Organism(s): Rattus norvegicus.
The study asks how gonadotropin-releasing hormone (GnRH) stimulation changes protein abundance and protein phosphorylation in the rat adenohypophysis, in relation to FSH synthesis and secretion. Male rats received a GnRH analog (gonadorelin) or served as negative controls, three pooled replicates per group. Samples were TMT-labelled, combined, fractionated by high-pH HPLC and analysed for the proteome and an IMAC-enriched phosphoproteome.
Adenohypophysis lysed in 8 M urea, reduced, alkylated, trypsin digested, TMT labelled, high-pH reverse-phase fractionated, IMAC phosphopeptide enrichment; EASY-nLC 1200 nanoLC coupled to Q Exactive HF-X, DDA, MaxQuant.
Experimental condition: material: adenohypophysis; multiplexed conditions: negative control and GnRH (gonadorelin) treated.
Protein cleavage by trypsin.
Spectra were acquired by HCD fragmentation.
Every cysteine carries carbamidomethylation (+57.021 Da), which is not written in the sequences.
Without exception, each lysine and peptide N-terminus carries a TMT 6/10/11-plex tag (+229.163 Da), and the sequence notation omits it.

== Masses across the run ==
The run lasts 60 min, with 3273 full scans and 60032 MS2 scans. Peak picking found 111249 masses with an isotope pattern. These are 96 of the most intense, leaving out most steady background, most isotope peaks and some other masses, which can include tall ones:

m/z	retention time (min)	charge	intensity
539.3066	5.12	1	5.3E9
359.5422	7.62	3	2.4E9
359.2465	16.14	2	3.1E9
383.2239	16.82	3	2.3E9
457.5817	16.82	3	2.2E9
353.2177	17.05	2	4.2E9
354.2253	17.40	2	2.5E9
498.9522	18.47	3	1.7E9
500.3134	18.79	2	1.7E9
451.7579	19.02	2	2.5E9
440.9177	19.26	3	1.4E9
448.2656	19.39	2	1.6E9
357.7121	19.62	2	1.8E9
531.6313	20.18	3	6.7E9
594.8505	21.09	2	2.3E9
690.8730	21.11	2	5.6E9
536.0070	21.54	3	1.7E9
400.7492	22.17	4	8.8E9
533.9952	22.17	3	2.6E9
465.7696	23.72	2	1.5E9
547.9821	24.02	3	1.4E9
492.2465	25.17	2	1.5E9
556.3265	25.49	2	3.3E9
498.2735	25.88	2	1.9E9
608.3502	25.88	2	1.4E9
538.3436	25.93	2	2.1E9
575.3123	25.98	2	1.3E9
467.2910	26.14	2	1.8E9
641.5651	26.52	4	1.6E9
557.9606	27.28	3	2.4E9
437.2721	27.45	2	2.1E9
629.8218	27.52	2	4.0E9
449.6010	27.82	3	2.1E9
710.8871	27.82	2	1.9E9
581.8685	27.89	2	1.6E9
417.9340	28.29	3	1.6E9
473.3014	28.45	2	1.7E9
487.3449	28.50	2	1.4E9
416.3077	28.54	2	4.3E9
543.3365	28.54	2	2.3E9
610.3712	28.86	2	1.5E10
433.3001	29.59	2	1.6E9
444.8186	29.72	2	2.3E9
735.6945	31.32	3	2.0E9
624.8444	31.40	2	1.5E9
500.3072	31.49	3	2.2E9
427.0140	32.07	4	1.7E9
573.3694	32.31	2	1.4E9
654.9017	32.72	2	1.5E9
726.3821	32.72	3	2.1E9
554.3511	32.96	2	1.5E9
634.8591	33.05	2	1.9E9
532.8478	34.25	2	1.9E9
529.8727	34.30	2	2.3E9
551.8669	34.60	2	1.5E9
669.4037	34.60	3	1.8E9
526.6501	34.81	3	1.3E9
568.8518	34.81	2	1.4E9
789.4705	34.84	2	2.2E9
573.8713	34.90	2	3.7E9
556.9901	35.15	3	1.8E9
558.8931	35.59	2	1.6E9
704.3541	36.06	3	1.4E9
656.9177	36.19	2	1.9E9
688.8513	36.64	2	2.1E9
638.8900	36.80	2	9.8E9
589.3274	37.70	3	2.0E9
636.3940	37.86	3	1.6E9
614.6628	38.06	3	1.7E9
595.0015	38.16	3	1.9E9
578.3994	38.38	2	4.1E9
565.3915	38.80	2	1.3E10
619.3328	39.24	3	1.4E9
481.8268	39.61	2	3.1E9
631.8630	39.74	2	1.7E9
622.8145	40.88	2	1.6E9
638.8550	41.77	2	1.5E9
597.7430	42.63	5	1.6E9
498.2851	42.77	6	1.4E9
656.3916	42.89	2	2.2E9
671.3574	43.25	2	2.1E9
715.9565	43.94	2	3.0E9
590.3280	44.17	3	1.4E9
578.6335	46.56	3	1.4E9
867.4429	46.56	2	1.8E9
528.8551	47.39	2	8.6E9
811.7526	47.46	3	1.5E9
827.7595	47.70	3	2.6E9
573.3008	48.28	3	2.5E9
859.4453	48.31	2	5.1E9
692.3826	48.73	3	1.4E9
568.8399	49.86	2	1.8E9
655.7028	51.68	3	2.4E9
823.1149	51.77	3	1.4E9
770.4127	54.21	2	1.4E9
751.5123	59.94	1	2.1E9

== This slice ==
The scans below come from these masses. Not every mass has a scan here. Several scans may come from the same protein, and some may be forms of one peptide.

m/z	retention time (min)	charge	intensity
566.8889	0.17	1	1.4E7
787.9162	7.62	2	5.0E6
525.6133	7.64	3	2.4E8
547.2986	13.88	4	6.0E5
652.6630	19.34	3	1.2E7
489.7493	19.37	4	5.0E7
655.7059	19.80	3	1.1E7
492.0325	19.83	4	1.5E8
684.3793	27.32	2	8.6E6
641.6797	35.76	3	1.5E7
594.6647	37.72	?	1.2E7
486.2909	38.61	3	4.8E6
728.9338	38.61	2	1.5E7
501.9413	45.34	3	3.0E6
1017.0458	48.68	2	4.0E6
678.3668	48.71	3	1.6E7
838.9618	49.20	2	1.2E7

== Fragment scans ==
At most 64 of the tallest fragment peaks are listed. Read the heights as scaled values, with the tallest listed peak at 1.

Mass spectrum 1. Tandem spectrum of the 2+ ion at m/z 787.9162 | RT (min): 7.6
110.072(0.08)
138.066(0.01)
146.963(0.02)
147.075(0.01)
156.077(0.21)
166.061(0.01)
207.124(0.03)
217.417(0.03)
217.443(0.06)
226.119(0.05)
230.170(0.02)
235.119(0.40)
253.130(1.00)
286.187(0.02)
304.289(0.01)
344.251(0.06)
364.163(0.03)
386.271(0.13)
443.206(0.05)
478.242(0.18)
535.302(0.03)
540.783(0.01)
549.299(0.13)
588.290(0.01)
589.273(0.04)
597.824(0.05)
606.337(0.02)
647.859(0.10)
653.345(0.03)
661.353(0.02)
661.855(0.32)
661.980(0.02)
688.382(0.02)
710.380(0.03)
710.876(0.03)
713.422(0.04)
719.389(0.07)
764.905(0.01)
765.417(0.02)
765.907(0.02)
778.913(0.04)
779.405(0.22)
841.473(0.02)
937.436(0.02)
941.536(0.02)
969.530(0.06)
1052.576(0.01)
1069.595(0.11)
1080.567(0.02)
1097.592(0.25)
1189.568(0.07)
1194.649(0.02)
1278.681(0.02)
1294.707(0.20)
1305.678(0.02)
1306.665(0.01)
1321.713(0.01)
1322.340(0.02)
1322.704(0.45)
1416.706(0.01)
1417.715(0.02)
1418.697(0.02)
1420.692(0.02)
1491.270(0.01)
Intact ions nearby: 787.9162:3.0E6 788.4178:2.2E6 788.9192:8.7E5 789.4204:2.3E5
Peak assignments:
m/z 156.077: y1 +H
m/z 253.130: y2 +P
m/z 478.242: y4 +PQ
m/z 1189.568: y10
m/z 386.271: b1 +R
m/z 713.422: b4 +PTE
m/z 841.473: b5 +Q
m/z 969.530: b6 +Q
m/z 1097.592: b7 +Q
m/z 549.299: b7(2+)
m/z 1194.649: b8 +P
m/z 597.824: b8(2+)
m/z 1322.704: b9 +Q
m/z 661.855: b9(2+)
m/z 710.380: b10(2+) +P
m/z 138.066: y1-H2O
m/z 235.119: y2-H2O
m/z 364.163: y3-NH3
m/z 589.273: y5-NH3
m/z 1080.567: b7-NH3
m/z 540.783: b7-NH3(2+)
m/z 1305.678: b9-NH3
m/z 653.345: b9-NH3(2+)
m/z 941.536: a6
m/z 1069.595: a7
m/z 1294.707: a9
m/z 778.913: prec-H2O(2+)
m/z 779.405: prec-NH3(2+)
m/z 226.119: int. QP
m/z 110.072: H immonium
m/z 230.170: intact tag
m/z 710.876: b10(2+) isotope
Shortlist:
1) RPTEQQQPQPH 99%
Source protein: LIM and SH3 domain protein 1 (Lasp1, Q99MZ8)

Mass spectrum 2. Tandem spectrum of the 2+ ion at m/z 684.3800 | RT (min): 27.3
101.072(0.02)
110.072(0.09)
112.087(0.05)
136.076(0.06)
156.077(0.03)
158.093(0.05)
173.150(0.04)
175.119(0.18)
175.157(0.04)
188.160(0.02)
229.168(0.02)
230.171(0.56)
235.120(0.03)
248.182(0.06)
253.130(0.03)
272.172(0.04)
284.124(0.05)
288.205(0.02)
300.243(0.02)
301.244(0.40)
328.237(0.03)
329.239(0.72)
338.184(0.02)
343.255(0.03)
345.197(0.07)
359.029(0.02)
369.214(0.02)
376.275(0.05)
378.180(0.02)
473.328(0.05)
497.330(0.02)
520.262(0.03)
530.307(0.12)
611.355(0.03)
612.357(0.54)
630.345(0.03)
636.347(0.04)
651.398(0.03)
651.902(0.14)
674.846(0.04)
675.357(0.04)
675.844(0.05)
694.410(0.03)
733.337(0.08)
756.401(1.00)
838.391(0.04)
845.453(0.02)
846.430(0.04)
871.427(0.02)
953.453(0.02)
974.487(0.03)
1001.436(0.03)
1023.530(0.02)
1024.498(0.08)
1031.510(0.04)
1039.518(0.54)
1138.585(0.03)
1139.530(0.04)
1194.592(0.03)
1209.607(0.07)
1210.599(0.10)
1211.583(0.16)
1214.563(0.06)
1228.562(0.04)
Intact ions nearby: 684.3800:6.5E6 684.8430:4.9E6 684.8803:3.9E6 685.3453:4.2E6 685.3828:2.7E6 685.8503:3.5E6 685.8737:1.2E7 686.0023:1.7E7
Peak assignments:
m/z 175.119: y1 +R
m/z 530.307: y6
m/z 756.401: y8 +PE
m/z 871.427: y9 +D
m/z 1039.518: y11 +PA
m/z 520.262: y11(2+)
m/z 329.239: b1 +V
m/z 497.330: b3 +PA
m/z 612.357: b4 +D
m/z 1023.530: b9
m/z 158.093: y1-NH3
m/z 301.244: a1
m/z 284.124: int. PAD
m/z 112.087: R-NH3 immonium
m/z 230.171: intact tag
Shortlist:
1) VPADPEAGGLGR 99%
Source protein: DDB1- and CUL4-associated factor 5 (Dcaf5, A6HCI8)

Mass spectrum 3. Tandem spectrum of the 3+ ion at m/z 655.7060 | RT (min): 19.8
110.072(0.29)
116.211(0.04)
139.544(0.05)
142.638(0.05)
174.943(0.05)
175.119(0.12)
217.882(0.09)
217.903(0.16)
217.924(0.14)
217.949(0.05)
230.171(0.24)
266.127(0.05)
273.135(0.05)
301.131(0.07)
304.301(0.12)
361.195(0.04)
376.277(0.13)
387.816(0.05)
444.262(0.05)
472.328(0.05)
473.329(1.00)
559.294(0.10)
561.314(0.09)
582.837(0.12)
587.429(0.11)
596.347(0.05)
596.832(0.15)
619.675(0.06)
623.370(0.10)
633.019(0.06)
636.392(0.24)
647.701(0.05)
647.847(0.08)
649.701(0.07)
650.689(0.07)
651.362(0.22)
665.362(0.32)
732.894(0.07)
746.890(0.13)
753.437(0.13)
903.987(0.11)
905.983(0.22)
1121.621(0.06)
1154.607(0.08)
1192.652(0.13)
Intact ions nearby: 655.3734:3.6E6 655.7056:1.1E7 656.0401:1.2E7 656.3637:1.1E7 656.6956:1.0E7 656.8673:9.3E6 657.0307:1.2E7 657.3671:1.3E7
Peak assignments:
m/z 376.277: y1 +K
m/z 473.329: y2 +P
m/z 636.392: y3 +Y
m/z 587.429: b1 +K
m/z 1121.621: b5
m/z 561.314: b5(2+)
m/z 1192.652: b6 +A
m/z 596.832: b6(2+)
m/z 665.362: b7(2+) +H
m/z 746.890: b8(2+) +Y
m/z 649.701: prec-H2O(3+)
m/z 273.135: int. HY-CO
m/z 301.131: int. HY
m/z 110.072: H immonium
m/z 230.171: intact tag
Shortlist:
1) KPYCNAHYPK 99%
Source protein: LIM and SH3 domain protein 1 (Lasp1, Q99MZ8)

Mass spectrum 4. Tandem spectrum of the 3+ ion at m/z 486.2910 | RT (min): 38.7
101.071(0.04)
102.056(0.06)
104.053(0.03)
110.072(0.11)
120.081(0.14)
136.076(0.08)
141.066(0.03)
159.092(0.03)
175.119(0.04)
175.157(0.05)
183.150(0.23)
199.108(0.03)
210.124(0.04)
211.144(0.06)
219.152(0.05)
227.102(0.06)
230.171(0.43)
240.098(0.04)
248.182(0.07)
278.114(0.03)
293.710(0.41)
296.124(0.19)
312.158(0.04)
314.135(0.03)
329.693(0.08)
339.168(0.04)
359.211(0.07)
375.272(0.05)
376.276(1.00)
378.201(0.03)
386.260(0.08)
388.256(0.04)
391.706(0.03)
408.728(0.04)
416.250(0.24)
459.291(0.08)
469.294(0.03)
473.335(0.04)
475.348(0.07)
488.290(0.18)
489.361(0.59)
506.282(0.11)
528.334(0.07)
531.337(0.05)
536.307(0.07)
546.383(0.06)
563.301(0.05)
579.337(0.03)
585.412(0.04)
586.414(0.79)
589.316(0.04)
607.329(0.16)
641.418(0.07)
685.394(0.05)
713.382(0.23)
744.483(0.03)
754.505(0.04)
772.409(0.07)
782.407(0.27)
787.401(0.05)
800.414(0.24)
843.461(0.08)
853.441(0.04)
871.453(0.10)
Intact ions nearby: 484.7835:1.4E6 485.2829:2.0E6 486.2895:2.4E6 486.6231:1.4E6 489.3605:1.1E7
Peak assignments:
m/z 376.276: y1 +K
m/z 489.361: y2 +L
m/z 586.414: y3 +P
m/z 293.710: y3(2+)
m/z 744.483: y5 +SA
m/z 416.250: b1 +W
m/z 713.382: b4 +APE
m/z 800.414: b5 +S
m/z 871.453: b6 +A
m/z 782.407: b5-H2O
m/z 853.441: b6-H2O
m/z 388.256: a1
m/z 459.291: a2
m/z 843.461: a6
m/z 183.150: int. PL-CO
m/z 199.108: int. PE-CO
m/z 211.144: int. PL
m/z 227.102: int. PE
m/z 296.124: int. PES-H2O
m/z 314.135: int. PES
m/z 102.056: E immonium
m/z 159.092: W immonium
m/z 230.171: intact tag
Shortlist:
1) WAPESAPLK 99%
Source protein: Cofilin-1 (Cfl1, P45592)

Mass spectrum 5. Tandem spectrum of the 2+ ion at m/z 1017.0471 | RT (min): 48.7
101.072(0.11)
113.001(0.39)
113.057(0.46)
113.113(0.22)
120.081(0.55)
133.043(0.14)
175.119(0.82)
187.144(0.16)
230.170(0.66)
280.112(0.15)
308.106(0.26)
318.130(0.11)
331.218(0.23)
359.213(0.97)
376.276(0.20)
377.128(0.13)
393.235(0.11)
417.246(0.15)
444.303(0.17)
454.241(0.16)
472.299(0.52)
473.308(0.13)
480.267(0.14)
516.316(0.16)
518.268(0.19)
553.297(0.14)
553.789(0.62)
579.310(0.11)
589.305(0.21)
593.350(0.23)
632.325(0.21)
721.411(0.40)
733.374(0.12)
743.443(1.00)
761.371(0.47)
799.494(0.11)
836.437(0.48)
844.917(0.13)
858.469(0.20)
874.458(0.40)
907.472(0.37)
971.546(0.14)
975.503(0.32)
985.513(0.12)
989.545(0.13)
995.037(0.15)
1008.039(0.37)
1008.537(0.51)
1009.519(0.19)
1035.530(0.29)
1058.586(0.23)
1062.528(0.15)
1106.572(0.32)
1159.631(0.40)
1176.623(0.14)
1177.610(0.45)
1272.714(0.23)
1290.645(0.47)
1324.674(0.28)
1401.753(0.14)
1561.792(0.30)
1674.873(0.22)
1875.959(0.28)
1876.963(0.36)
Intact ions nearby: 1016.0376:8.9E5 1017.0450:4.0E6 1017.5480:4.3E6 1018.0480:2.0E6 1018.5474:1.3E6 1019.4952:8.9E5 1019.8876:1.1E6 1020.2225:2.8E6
Peak assignments:
m/z 175.119: y1 +R
m/z 417.246: y3 +LE
m/z 516.316: y4 +V
m/z 743.443: y6 +QV
m/z 858.469: y7 +D
m/z 971.546: y8 +I
m/z 1058.586: y9 +S
m/z 1159.631: y10 +T
m/z 1272.714: y11 +L
m/z 1401.753: y12 +E
m/z 1561.792: y13 +C
m/z 1674.873: y14 +I
m/z 359.213: b1 +E
m/z 472.299: b2 +I
m/z 632.325: b3 +C
m/z 761.371: b4 +E
m/z 874.458: b5 +L
m/z 975.503: b6 +T
m/z 1062.528: b7 +S
m/z 1290.645: b9 +ID
m/z 331.218: a1
m/z 444.303: a2
m/z 733.374: a4
m/z 1008.039: prec-H2O(2+)
m/z 1008.537: prec-NH3(2+)
m/z 101.072: Q immonium
m/z 133.043: C(cam) immonium
m/z 230.170: intact tag
Shortlist:
1) EICELTSIDQVVLER 99%
Source protein: Unconventional myosin-Ib (Myo1b, Q05096)

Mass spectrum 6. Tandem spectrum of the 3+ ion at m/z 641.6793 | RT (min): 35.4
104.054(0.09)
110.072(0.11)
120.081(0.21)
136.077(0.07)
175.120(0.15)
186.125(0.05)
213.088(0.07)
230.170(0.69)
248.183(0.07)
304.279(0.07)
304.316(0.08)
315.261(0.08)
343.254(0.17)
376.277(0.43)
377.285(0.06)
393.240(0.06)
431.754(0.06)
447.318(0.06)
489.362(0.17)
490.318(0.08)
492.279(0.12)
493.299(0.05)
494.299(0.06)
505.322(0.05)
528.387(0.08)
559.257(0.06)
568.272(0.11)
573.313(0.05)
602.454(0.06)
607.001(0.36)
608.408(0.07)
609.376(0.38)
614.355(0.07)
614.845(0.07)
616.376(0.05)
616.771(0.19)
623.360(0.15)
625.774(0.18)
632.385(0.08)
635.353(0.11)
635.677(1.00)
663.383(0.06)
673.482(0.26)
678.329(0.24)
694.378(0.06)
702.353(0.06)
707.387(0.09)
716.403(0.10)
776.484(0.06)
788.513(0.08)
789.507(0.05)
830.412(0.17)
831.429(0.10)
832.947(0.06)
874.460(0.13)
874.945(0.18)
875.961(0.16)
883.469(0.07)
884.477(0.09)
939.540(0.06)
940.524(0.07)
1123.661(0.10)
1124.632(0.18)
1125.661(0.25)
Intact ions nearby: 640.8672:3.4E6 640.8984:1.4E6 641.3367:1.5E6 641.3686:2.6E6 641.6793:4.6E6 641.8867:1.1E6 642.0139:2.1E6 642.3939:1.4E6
Peak assignments: no ion series assigned
Shortlist: no peptide assigned

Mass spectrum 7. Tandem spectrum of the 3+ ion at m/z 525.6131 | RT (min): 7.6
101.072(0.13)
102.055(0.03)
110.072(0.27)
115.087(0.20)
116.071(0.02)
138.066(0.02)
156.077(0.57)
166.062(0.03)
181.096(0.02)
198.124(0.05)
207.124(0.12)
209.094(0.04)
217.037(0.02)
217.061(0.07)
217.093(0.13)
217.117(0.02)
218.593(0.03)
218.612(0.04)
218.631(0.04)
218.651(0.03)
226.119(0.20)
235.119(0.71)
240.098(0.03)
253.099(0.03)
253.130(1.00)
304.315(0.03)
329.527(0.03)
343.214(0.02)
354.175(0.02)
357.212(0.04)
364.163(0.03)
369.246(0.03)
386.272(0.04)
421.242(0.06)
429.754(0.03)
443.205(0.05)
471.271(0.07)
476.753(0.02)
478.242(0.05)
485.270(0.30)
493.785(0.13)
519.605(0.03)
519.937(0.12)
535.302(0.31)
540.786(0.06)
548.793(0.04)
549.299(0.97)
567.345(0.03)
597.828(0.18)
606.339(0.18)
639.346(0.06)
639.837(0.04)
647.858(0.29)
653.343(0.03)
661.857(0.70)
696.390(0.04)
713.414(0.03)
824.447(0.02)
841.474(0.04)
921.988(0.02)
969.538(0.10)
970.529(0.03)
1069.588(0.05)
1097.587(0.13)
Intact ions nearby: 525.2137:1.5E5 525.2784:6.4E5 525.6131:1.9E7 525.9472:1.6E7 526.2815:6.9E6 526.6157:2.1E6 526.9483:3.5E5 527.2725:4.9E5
Same neutral mass as scan 1, in a different charge state and at about the same time. The peaks in common include that scan's b6, b7, b7(2+), b8(2+), b9(2+), y1, y2 and y4.
Peak assignments:
m/z 156.077: y1 +H
m/z 253.130: y2 +P
m/z 478.242: y4 +PQ
m/z 386.272: b1 +R
m/z 713.414: b4 +PTE
m/z 357.212: b4(2+)
m/z 841.474: b5 +Q
m/z 421.242: b5(2+)
m/z 969.538: b6 +Q
m/z 485.270: b6(2+)
m/z 1097.587: b7 +Q
m/z 549.299: b7(2+)
m/z 597.828: b8(2+) +P
m/z 661.857: b9(2+) +Q
m/z 138.066: y1-H2O
m/z 235.119: y2-H2O
m/z 364.163: y3-NH3
m/z 567.345: b3-NH3
m/z 696.390: b4-NH3
m/z 824.447: b5-NH3
m/z 476.753: b6-NH3(2+)
m/z 540.786: b7-NH3(2+)
m/z 653.343: b9-NH3(2+)
m/z 519.605: prec-H2O(3+)
m/z 519.937: prec-NH3(3+)
m/z 198.124: int. QP-CO
m/z 226.119: int. QP
m/z 354.175: int. QQP
m/z 101.072: Q immonium
m/z 102.055: E immonium
m/z 110.072: H immonium
Shortlist:
1) RPTEQQQPQPH 99%
Source protein: LIM and SH3 domain protein 1 (Lasp1, Q99MZ8)

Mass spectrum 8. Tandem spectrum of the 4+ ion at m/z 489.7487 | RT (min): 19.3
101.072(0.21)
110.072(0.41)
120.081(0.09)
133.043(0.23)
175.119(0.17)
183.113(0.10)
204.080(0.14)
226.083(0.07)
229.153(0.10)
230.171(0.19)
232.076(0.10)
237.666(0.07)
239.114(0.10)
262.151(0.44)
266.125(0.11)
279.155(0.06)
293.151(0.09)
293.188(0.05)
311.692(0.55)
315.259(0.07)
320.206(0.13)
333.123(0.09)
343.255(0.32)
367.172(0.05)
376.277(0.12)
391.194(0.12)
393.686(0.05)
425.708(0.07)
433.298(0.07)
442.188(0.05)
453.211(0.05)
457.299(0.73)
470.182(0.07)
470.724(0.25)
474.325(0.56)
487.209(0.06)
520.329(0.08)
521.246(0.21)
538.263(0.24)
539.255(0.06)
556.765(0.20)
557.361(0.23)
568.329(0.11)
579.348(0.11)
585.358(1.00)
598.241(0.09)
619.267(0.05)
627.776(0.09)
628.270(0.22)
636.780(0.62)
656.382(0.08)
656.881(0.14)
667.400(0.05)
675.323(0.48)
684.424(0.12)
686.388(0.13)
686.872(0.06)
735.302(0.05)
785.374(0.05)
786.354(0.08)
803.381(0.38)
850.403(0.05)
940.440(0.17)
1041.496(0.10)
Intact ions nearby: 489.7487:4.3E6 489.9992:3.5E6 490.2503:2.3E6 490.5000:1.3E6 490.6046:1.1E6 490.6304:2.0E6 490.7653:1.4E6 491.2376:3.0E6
Peak assignments:
m/z 175.119: y1 +R
m/z 262.151: y2 +S
m/z 391.194: y3 +E
m/z 538.263: y4 +F
m/z 675.323: y5 +H
m/z 803.381: y6 +Q
m/z 940.440: y7 +H
m/z 470.724: y7(2+)
m/z 1041.496: y8 +T
m/z 521.246: y8(2+)
m/z 556.765: y9(2+) +A
m/z 636.780: y10(2+) +C
m/z 343.255: b1 +L
m/z 457.299: b2 +N
m/z 585.358: b3 +Q
m/z 684.424: b4 +V
m/z 785.374: y6-H2O
m/z 786.354: y6-NH3
m/z 627.776: y10-H2O(2+)
m/z 628.270: y10-NH3(2+)
m/z 568.329: b3-NH3
m/z 667.400: b4-NH3
m/z 315.259: a1
m/z 557.361: a3
m/z 204.080: int. CA-CO
m/z 232.076: int. CA
m/z 239.114: int. TH
m/z 266.125: int. HQ
m/z 333.123: int. CAT
m/z 367.172: int. THQ
m/z 470.182: int. CATH
m/z 101.072: Q immonium
m/z 110.072: H immonium
m/z 120.081: F immonium
m/z 133.043: C(cam) immonium
m/z 230.171: intact tag
Shortlist:
1) LNQVCATHQHFESR 99%
Source protein: Unconventional myosin-Ib (Myo1b, Q05096)

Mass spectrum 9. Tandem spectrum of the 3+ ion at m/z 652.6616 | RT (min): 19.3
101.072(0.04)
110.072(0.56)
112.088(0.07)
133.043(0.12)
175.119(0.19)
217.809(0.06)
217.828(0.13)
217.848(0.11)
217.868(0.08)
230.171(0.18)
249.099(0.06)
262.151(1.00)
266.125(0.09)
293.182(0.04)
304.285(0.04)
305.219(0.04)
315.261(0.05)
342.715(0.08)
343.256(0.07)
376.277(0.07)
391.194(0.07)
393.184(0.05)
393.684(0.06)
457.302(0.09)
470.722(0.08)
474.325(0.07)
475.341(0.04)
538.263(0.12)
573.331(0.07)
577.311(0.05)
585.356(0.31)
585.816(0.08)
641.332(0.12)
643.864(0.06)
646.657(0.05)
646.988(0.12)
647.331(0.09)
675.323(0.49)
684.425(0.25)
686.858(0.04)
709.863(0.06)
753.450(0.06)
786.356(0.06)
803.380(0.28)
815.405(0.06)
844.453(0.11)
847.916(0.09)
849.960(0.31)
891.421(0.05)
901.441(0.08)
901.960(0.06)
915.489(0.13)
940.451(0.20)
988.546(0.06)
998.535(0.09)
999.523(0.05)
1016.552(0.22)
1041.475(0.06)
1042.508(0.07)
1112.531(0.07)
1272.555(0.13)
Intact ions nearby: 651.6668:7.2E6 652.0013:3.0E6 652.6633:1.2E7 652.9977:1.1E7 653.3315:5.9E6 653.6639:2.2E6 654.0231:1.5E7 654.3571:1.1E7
Same neutral mass as scan 8, at another charge and at about the same time. Recurring here: that scan's y2, y3, y4, y5, y6, y7, y7(2+) and y8.
Peak assignments:
m/z 175.119: y1 +R
m/z 262.151: y2 +S
m/z 391.194: y3 +E
m/z 538.263: y4 +F
m/z 675.323: y5 +H
m/z 803.380: y6 +Q
m/z 940.451: y7 +H
m/z 470.722: y7(2+)
m/z 1041.475: y8 +T
m/z 1112.531: y9 +A
m/z 1272.555: y10 +C
m/z 343.256: b1 +L
m/z 457.302: b2 +N
m/z 585.356: b3 +Q
m/z 684.425: b4 +V
m/z 844.453: b5 +C
m/z 915.489: b6 +A
m/z 1016.552: b7 +T
m/z 577.311: b8(2+) +H
m/z 641.332: b9(2+) +Q
m/z 709.863: b10(2+) +H
m/z 847.916: b12(2+) +FE
m/z 891.421: b13(2+) +S
m/z 786.356: y6-NH3
m/z 393.184: y6-H2O(2+)
m/z 393.684: y6-NH3(2+)
m/z 998.535: b7-H2O
m/z 999.523: b7-NH3
m/z 315.261: a1
m/z 988.546: a7
m/z 646.657: prec-H2O(3+)
m/z 646.988: prec-NH3(3+)
m/z 266.125: int. HQ
m/z 101.072: Q immonium
m/z 110.072: H immonium
m/z 112.088: R-NH3 immonium
m/z 133.043: C(cam) immonium
m/z 230.171: intact tag
Shortlist:
1) LNQVCATHQHFESR 99%
Source protein: Unconventional myosin-Ib (Myo1b, Q05096)

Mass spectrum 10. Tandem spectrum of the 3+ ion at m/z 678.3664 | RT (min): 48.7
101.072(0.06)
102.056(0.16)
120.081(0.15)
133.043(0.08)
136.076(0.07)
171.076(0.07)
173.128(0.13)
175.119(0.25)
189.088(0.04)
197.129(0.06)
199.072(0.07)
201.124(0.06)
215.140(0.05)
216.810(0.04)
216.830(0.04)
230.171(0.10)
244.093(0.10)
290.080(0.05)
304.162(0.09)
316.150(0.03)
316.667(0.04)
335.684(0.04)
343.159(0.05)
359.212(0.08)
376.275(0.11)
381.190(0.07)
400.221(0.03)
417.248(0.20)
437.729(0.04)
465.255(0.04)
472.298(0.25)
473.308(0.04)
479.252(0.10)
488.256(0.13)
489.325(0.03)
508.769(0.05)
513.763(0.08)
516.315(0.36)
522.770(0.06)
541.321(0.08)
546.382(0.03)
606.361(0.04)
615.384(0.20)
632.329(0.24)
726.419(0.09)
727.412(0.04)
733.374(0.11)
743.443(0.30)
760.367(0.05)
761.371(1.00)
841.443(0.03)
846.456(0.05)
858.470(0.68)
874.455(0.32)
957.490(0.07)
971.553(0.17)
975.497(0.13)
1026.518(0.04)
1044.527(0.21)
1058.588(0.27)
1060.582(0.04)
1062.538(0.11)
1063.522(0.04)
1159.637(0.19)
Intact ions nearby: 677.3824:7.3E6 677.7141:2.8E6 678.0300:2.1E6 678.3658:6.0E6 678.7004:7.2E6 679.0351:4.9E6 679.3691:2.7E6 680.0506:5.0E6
The same neutral mass as scan 5, at another charge and at about the same time. The peaks in common include scan 5's y1, y3, y4, y6, y7, y8, y9 and y10.
Peak assignments:
m/z 175.119: y1 +R
m/z 304.162: y2 +E
m/z 417.248: y3 +L
m/z 516.315: y4 +V
m/z 615.384: y5 +V
m/z 743.443: y6 +Q
m/z 858.470: y7 +D
m/z 971.553: y8 +I
m/z 1058.588: y9 +S
m/z 1159.637: y10 +T
m/z 359.212: b1 +E
m/z 472.298: b2 +I
m/z 632.329: b3 +C
m/z 761.371: b4 +E
m/z 874.455: b5 +L
m/z 975.497: b6 +T
m/z 1062.538: b7 +S
m/z 400.221: y3-NH3
m/z 726.419: y6-NH3
m/z 841.443: y7-NH3
m/z 957.490: b6-H2O
m/z 1044.527: b7-H2O
m/z 733.374: a4
m/z 846.456: a5
m/z 171.076: int. TS-H2O
m/z 173.128: int. SI-CO
m/z 189.088: int. TS
m/z 197.129: int. LT-H2O
m/z 201.124: int. SI
m/z 215.140: int. LT
m/z 244.093: int. DQ
m/z 290.080: int. CE
m/z 316.150: int. SID
m/z 343.159: int. DQV
m/z 101.072: Q immonium
m/z 102.056: E immonium
m/z 133.043: C(cam) immonium
m/z 230.171: intact tag
Shortlist:
1) EICELTSIDQVVLER 99%
Source protein: Unconventional myosin-Ib (Myo1b, Q05096)

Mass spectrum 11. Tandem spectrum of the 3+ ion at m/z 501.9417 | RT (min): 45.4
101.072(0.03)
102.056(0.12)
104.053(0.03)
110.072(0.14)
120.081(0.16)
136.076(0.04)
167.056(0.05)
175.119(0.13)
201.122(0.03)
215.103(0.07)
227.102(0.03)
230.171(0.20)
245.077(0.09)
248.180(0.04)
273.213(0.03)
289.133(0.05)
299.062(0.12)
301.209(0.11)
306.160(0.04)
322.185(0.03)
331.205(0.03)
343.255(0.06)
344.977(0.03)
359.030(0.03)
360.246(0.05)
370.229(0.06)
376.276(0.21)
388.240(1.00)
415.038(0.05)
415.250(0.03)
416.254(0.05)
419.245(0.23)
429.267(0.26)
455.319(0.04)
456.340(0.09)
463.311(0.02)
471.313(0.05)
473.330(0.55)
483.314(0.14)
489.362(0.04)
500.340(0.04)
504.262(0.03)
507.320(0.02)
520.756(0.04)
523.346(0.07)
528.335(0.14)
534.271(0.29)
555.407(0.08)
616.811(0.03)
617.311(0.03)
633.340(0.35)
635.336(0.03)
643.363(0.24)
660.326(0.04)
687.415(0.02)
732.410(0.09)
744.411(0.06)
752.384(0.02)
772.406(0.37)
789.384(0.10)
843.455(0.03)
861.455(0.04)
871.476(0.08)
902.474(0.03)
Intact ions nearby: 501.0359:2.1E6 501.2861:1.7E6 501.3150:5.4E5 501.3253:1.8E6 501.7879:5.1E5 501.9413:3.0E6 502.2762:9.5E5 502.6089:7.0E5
Peak assignments:
m/z 175.119: y1 +R
m/z 306.160: y2 +M
m/z 419.245: y3 +I
m/z 534.271: y4 +D
m/z 633.340: y5 +V
m/z 732.410: y6 +V
m/z 861.455: y7 +E
m/z 301.209: b1 +A
m/z 429.267: b2 +Q
m/z 528.335: b3 +V
m/z 643.363: b4 +D
m/z 772.406: b5 +E
m/z 871.476: b6 +V
m/z 289.133: y2-NH3
m/z 273.213: a1
m/z 500.340: a3
m/z 744.411: a5
m/z 101.072: Q immonium
m/z 102.056: E immonium
m/z 104.053: M immonium
m/z 230.171: intact tag
Shortlist:
1) AQVDEVVDIMR 99%
Source protein: Vesicle-associated membrane protein 2 (Vamp2, P63045)

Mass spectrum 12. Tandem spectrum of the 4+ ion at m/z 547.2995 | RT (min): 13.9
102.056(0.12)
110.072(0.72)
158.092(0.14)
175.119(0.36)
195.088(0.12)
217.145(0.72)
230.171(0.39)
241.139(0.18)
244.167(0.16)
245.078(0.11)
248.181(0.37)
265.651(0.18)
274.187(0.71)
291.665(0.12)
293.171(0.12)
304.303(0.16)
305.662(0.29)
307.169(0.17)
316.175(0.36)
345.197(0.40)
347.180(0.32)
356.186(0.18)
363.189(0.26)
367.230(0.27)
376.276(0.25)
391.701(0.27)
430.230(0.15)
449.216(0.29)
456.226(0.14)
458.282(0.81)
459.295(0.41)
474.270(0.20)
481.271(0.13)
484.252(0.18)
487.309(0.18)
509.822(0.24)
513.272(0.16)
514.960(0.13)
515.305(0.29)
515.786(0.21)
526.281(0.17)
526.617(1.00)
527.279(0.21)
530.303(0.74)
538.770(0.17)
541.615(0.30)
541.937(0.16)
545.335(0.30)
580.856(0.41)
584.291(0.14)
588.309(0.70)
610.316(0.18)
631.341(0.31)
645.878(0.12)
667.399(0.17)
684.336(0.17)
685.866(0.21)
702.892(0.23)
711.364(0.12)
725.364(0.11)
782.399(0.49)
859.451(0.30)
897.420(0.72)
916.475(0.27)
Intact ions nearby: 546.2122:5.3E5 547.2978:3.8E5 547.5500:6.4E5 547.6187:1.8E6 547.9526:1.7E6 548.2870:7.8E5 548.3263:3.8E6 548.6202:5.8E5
Peak assignments: no ion series assigned
Shortlist: none found

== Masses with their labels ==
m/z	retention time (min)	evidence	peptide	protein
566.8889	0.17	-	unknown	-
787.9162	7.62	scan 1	RPTEQQQPQPH	Lasp1
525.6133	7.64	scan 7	RPTEQQQPQPH	Lasp1
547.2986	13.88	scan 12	unknown	-
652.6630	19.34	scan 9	LNQVCATHQHFESR	Myo1b
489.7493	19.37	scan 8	LNQVCATHQHFESR	Myo1b
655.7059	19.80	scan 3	KPYCNAHYPK	Lasp1
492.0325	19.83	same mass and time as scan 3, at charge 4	KPYCNAHYPK	Lasp1
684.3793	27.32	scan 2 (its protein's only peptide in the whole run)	VPADPEAGGLGR	Dcaf5 (rests on one peptide)
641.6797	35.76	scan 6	unknown	-
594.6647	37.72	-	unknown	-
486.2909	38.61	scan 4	WAPESAPLK	Cfl1
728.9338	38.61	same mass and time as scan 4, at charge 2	WAPESAPLK	Cfl1
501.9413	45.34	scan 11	AQVDEVVDIMR	Vamp2
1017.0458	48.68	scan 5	EICELTSIDQVVLER	Myo1b
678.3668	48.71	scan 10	EICELTSIDQVVLER	Myo1b
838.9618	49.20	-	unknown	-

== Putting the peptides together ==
- Scans 1, 3 and 7: 2 peptides of LIM and SH3 domain protein 1 (Lasp1, Q99MZ8). These scans cover residues 50-59 and 154-164 of its 263 residues.
- Scans 5, 8, 9 and 10: 2 peptides of Unconventional myosin-Ib (Myo1b, Q05096). These scans cover residues 308-322 and 479-492 of its 1136 residues.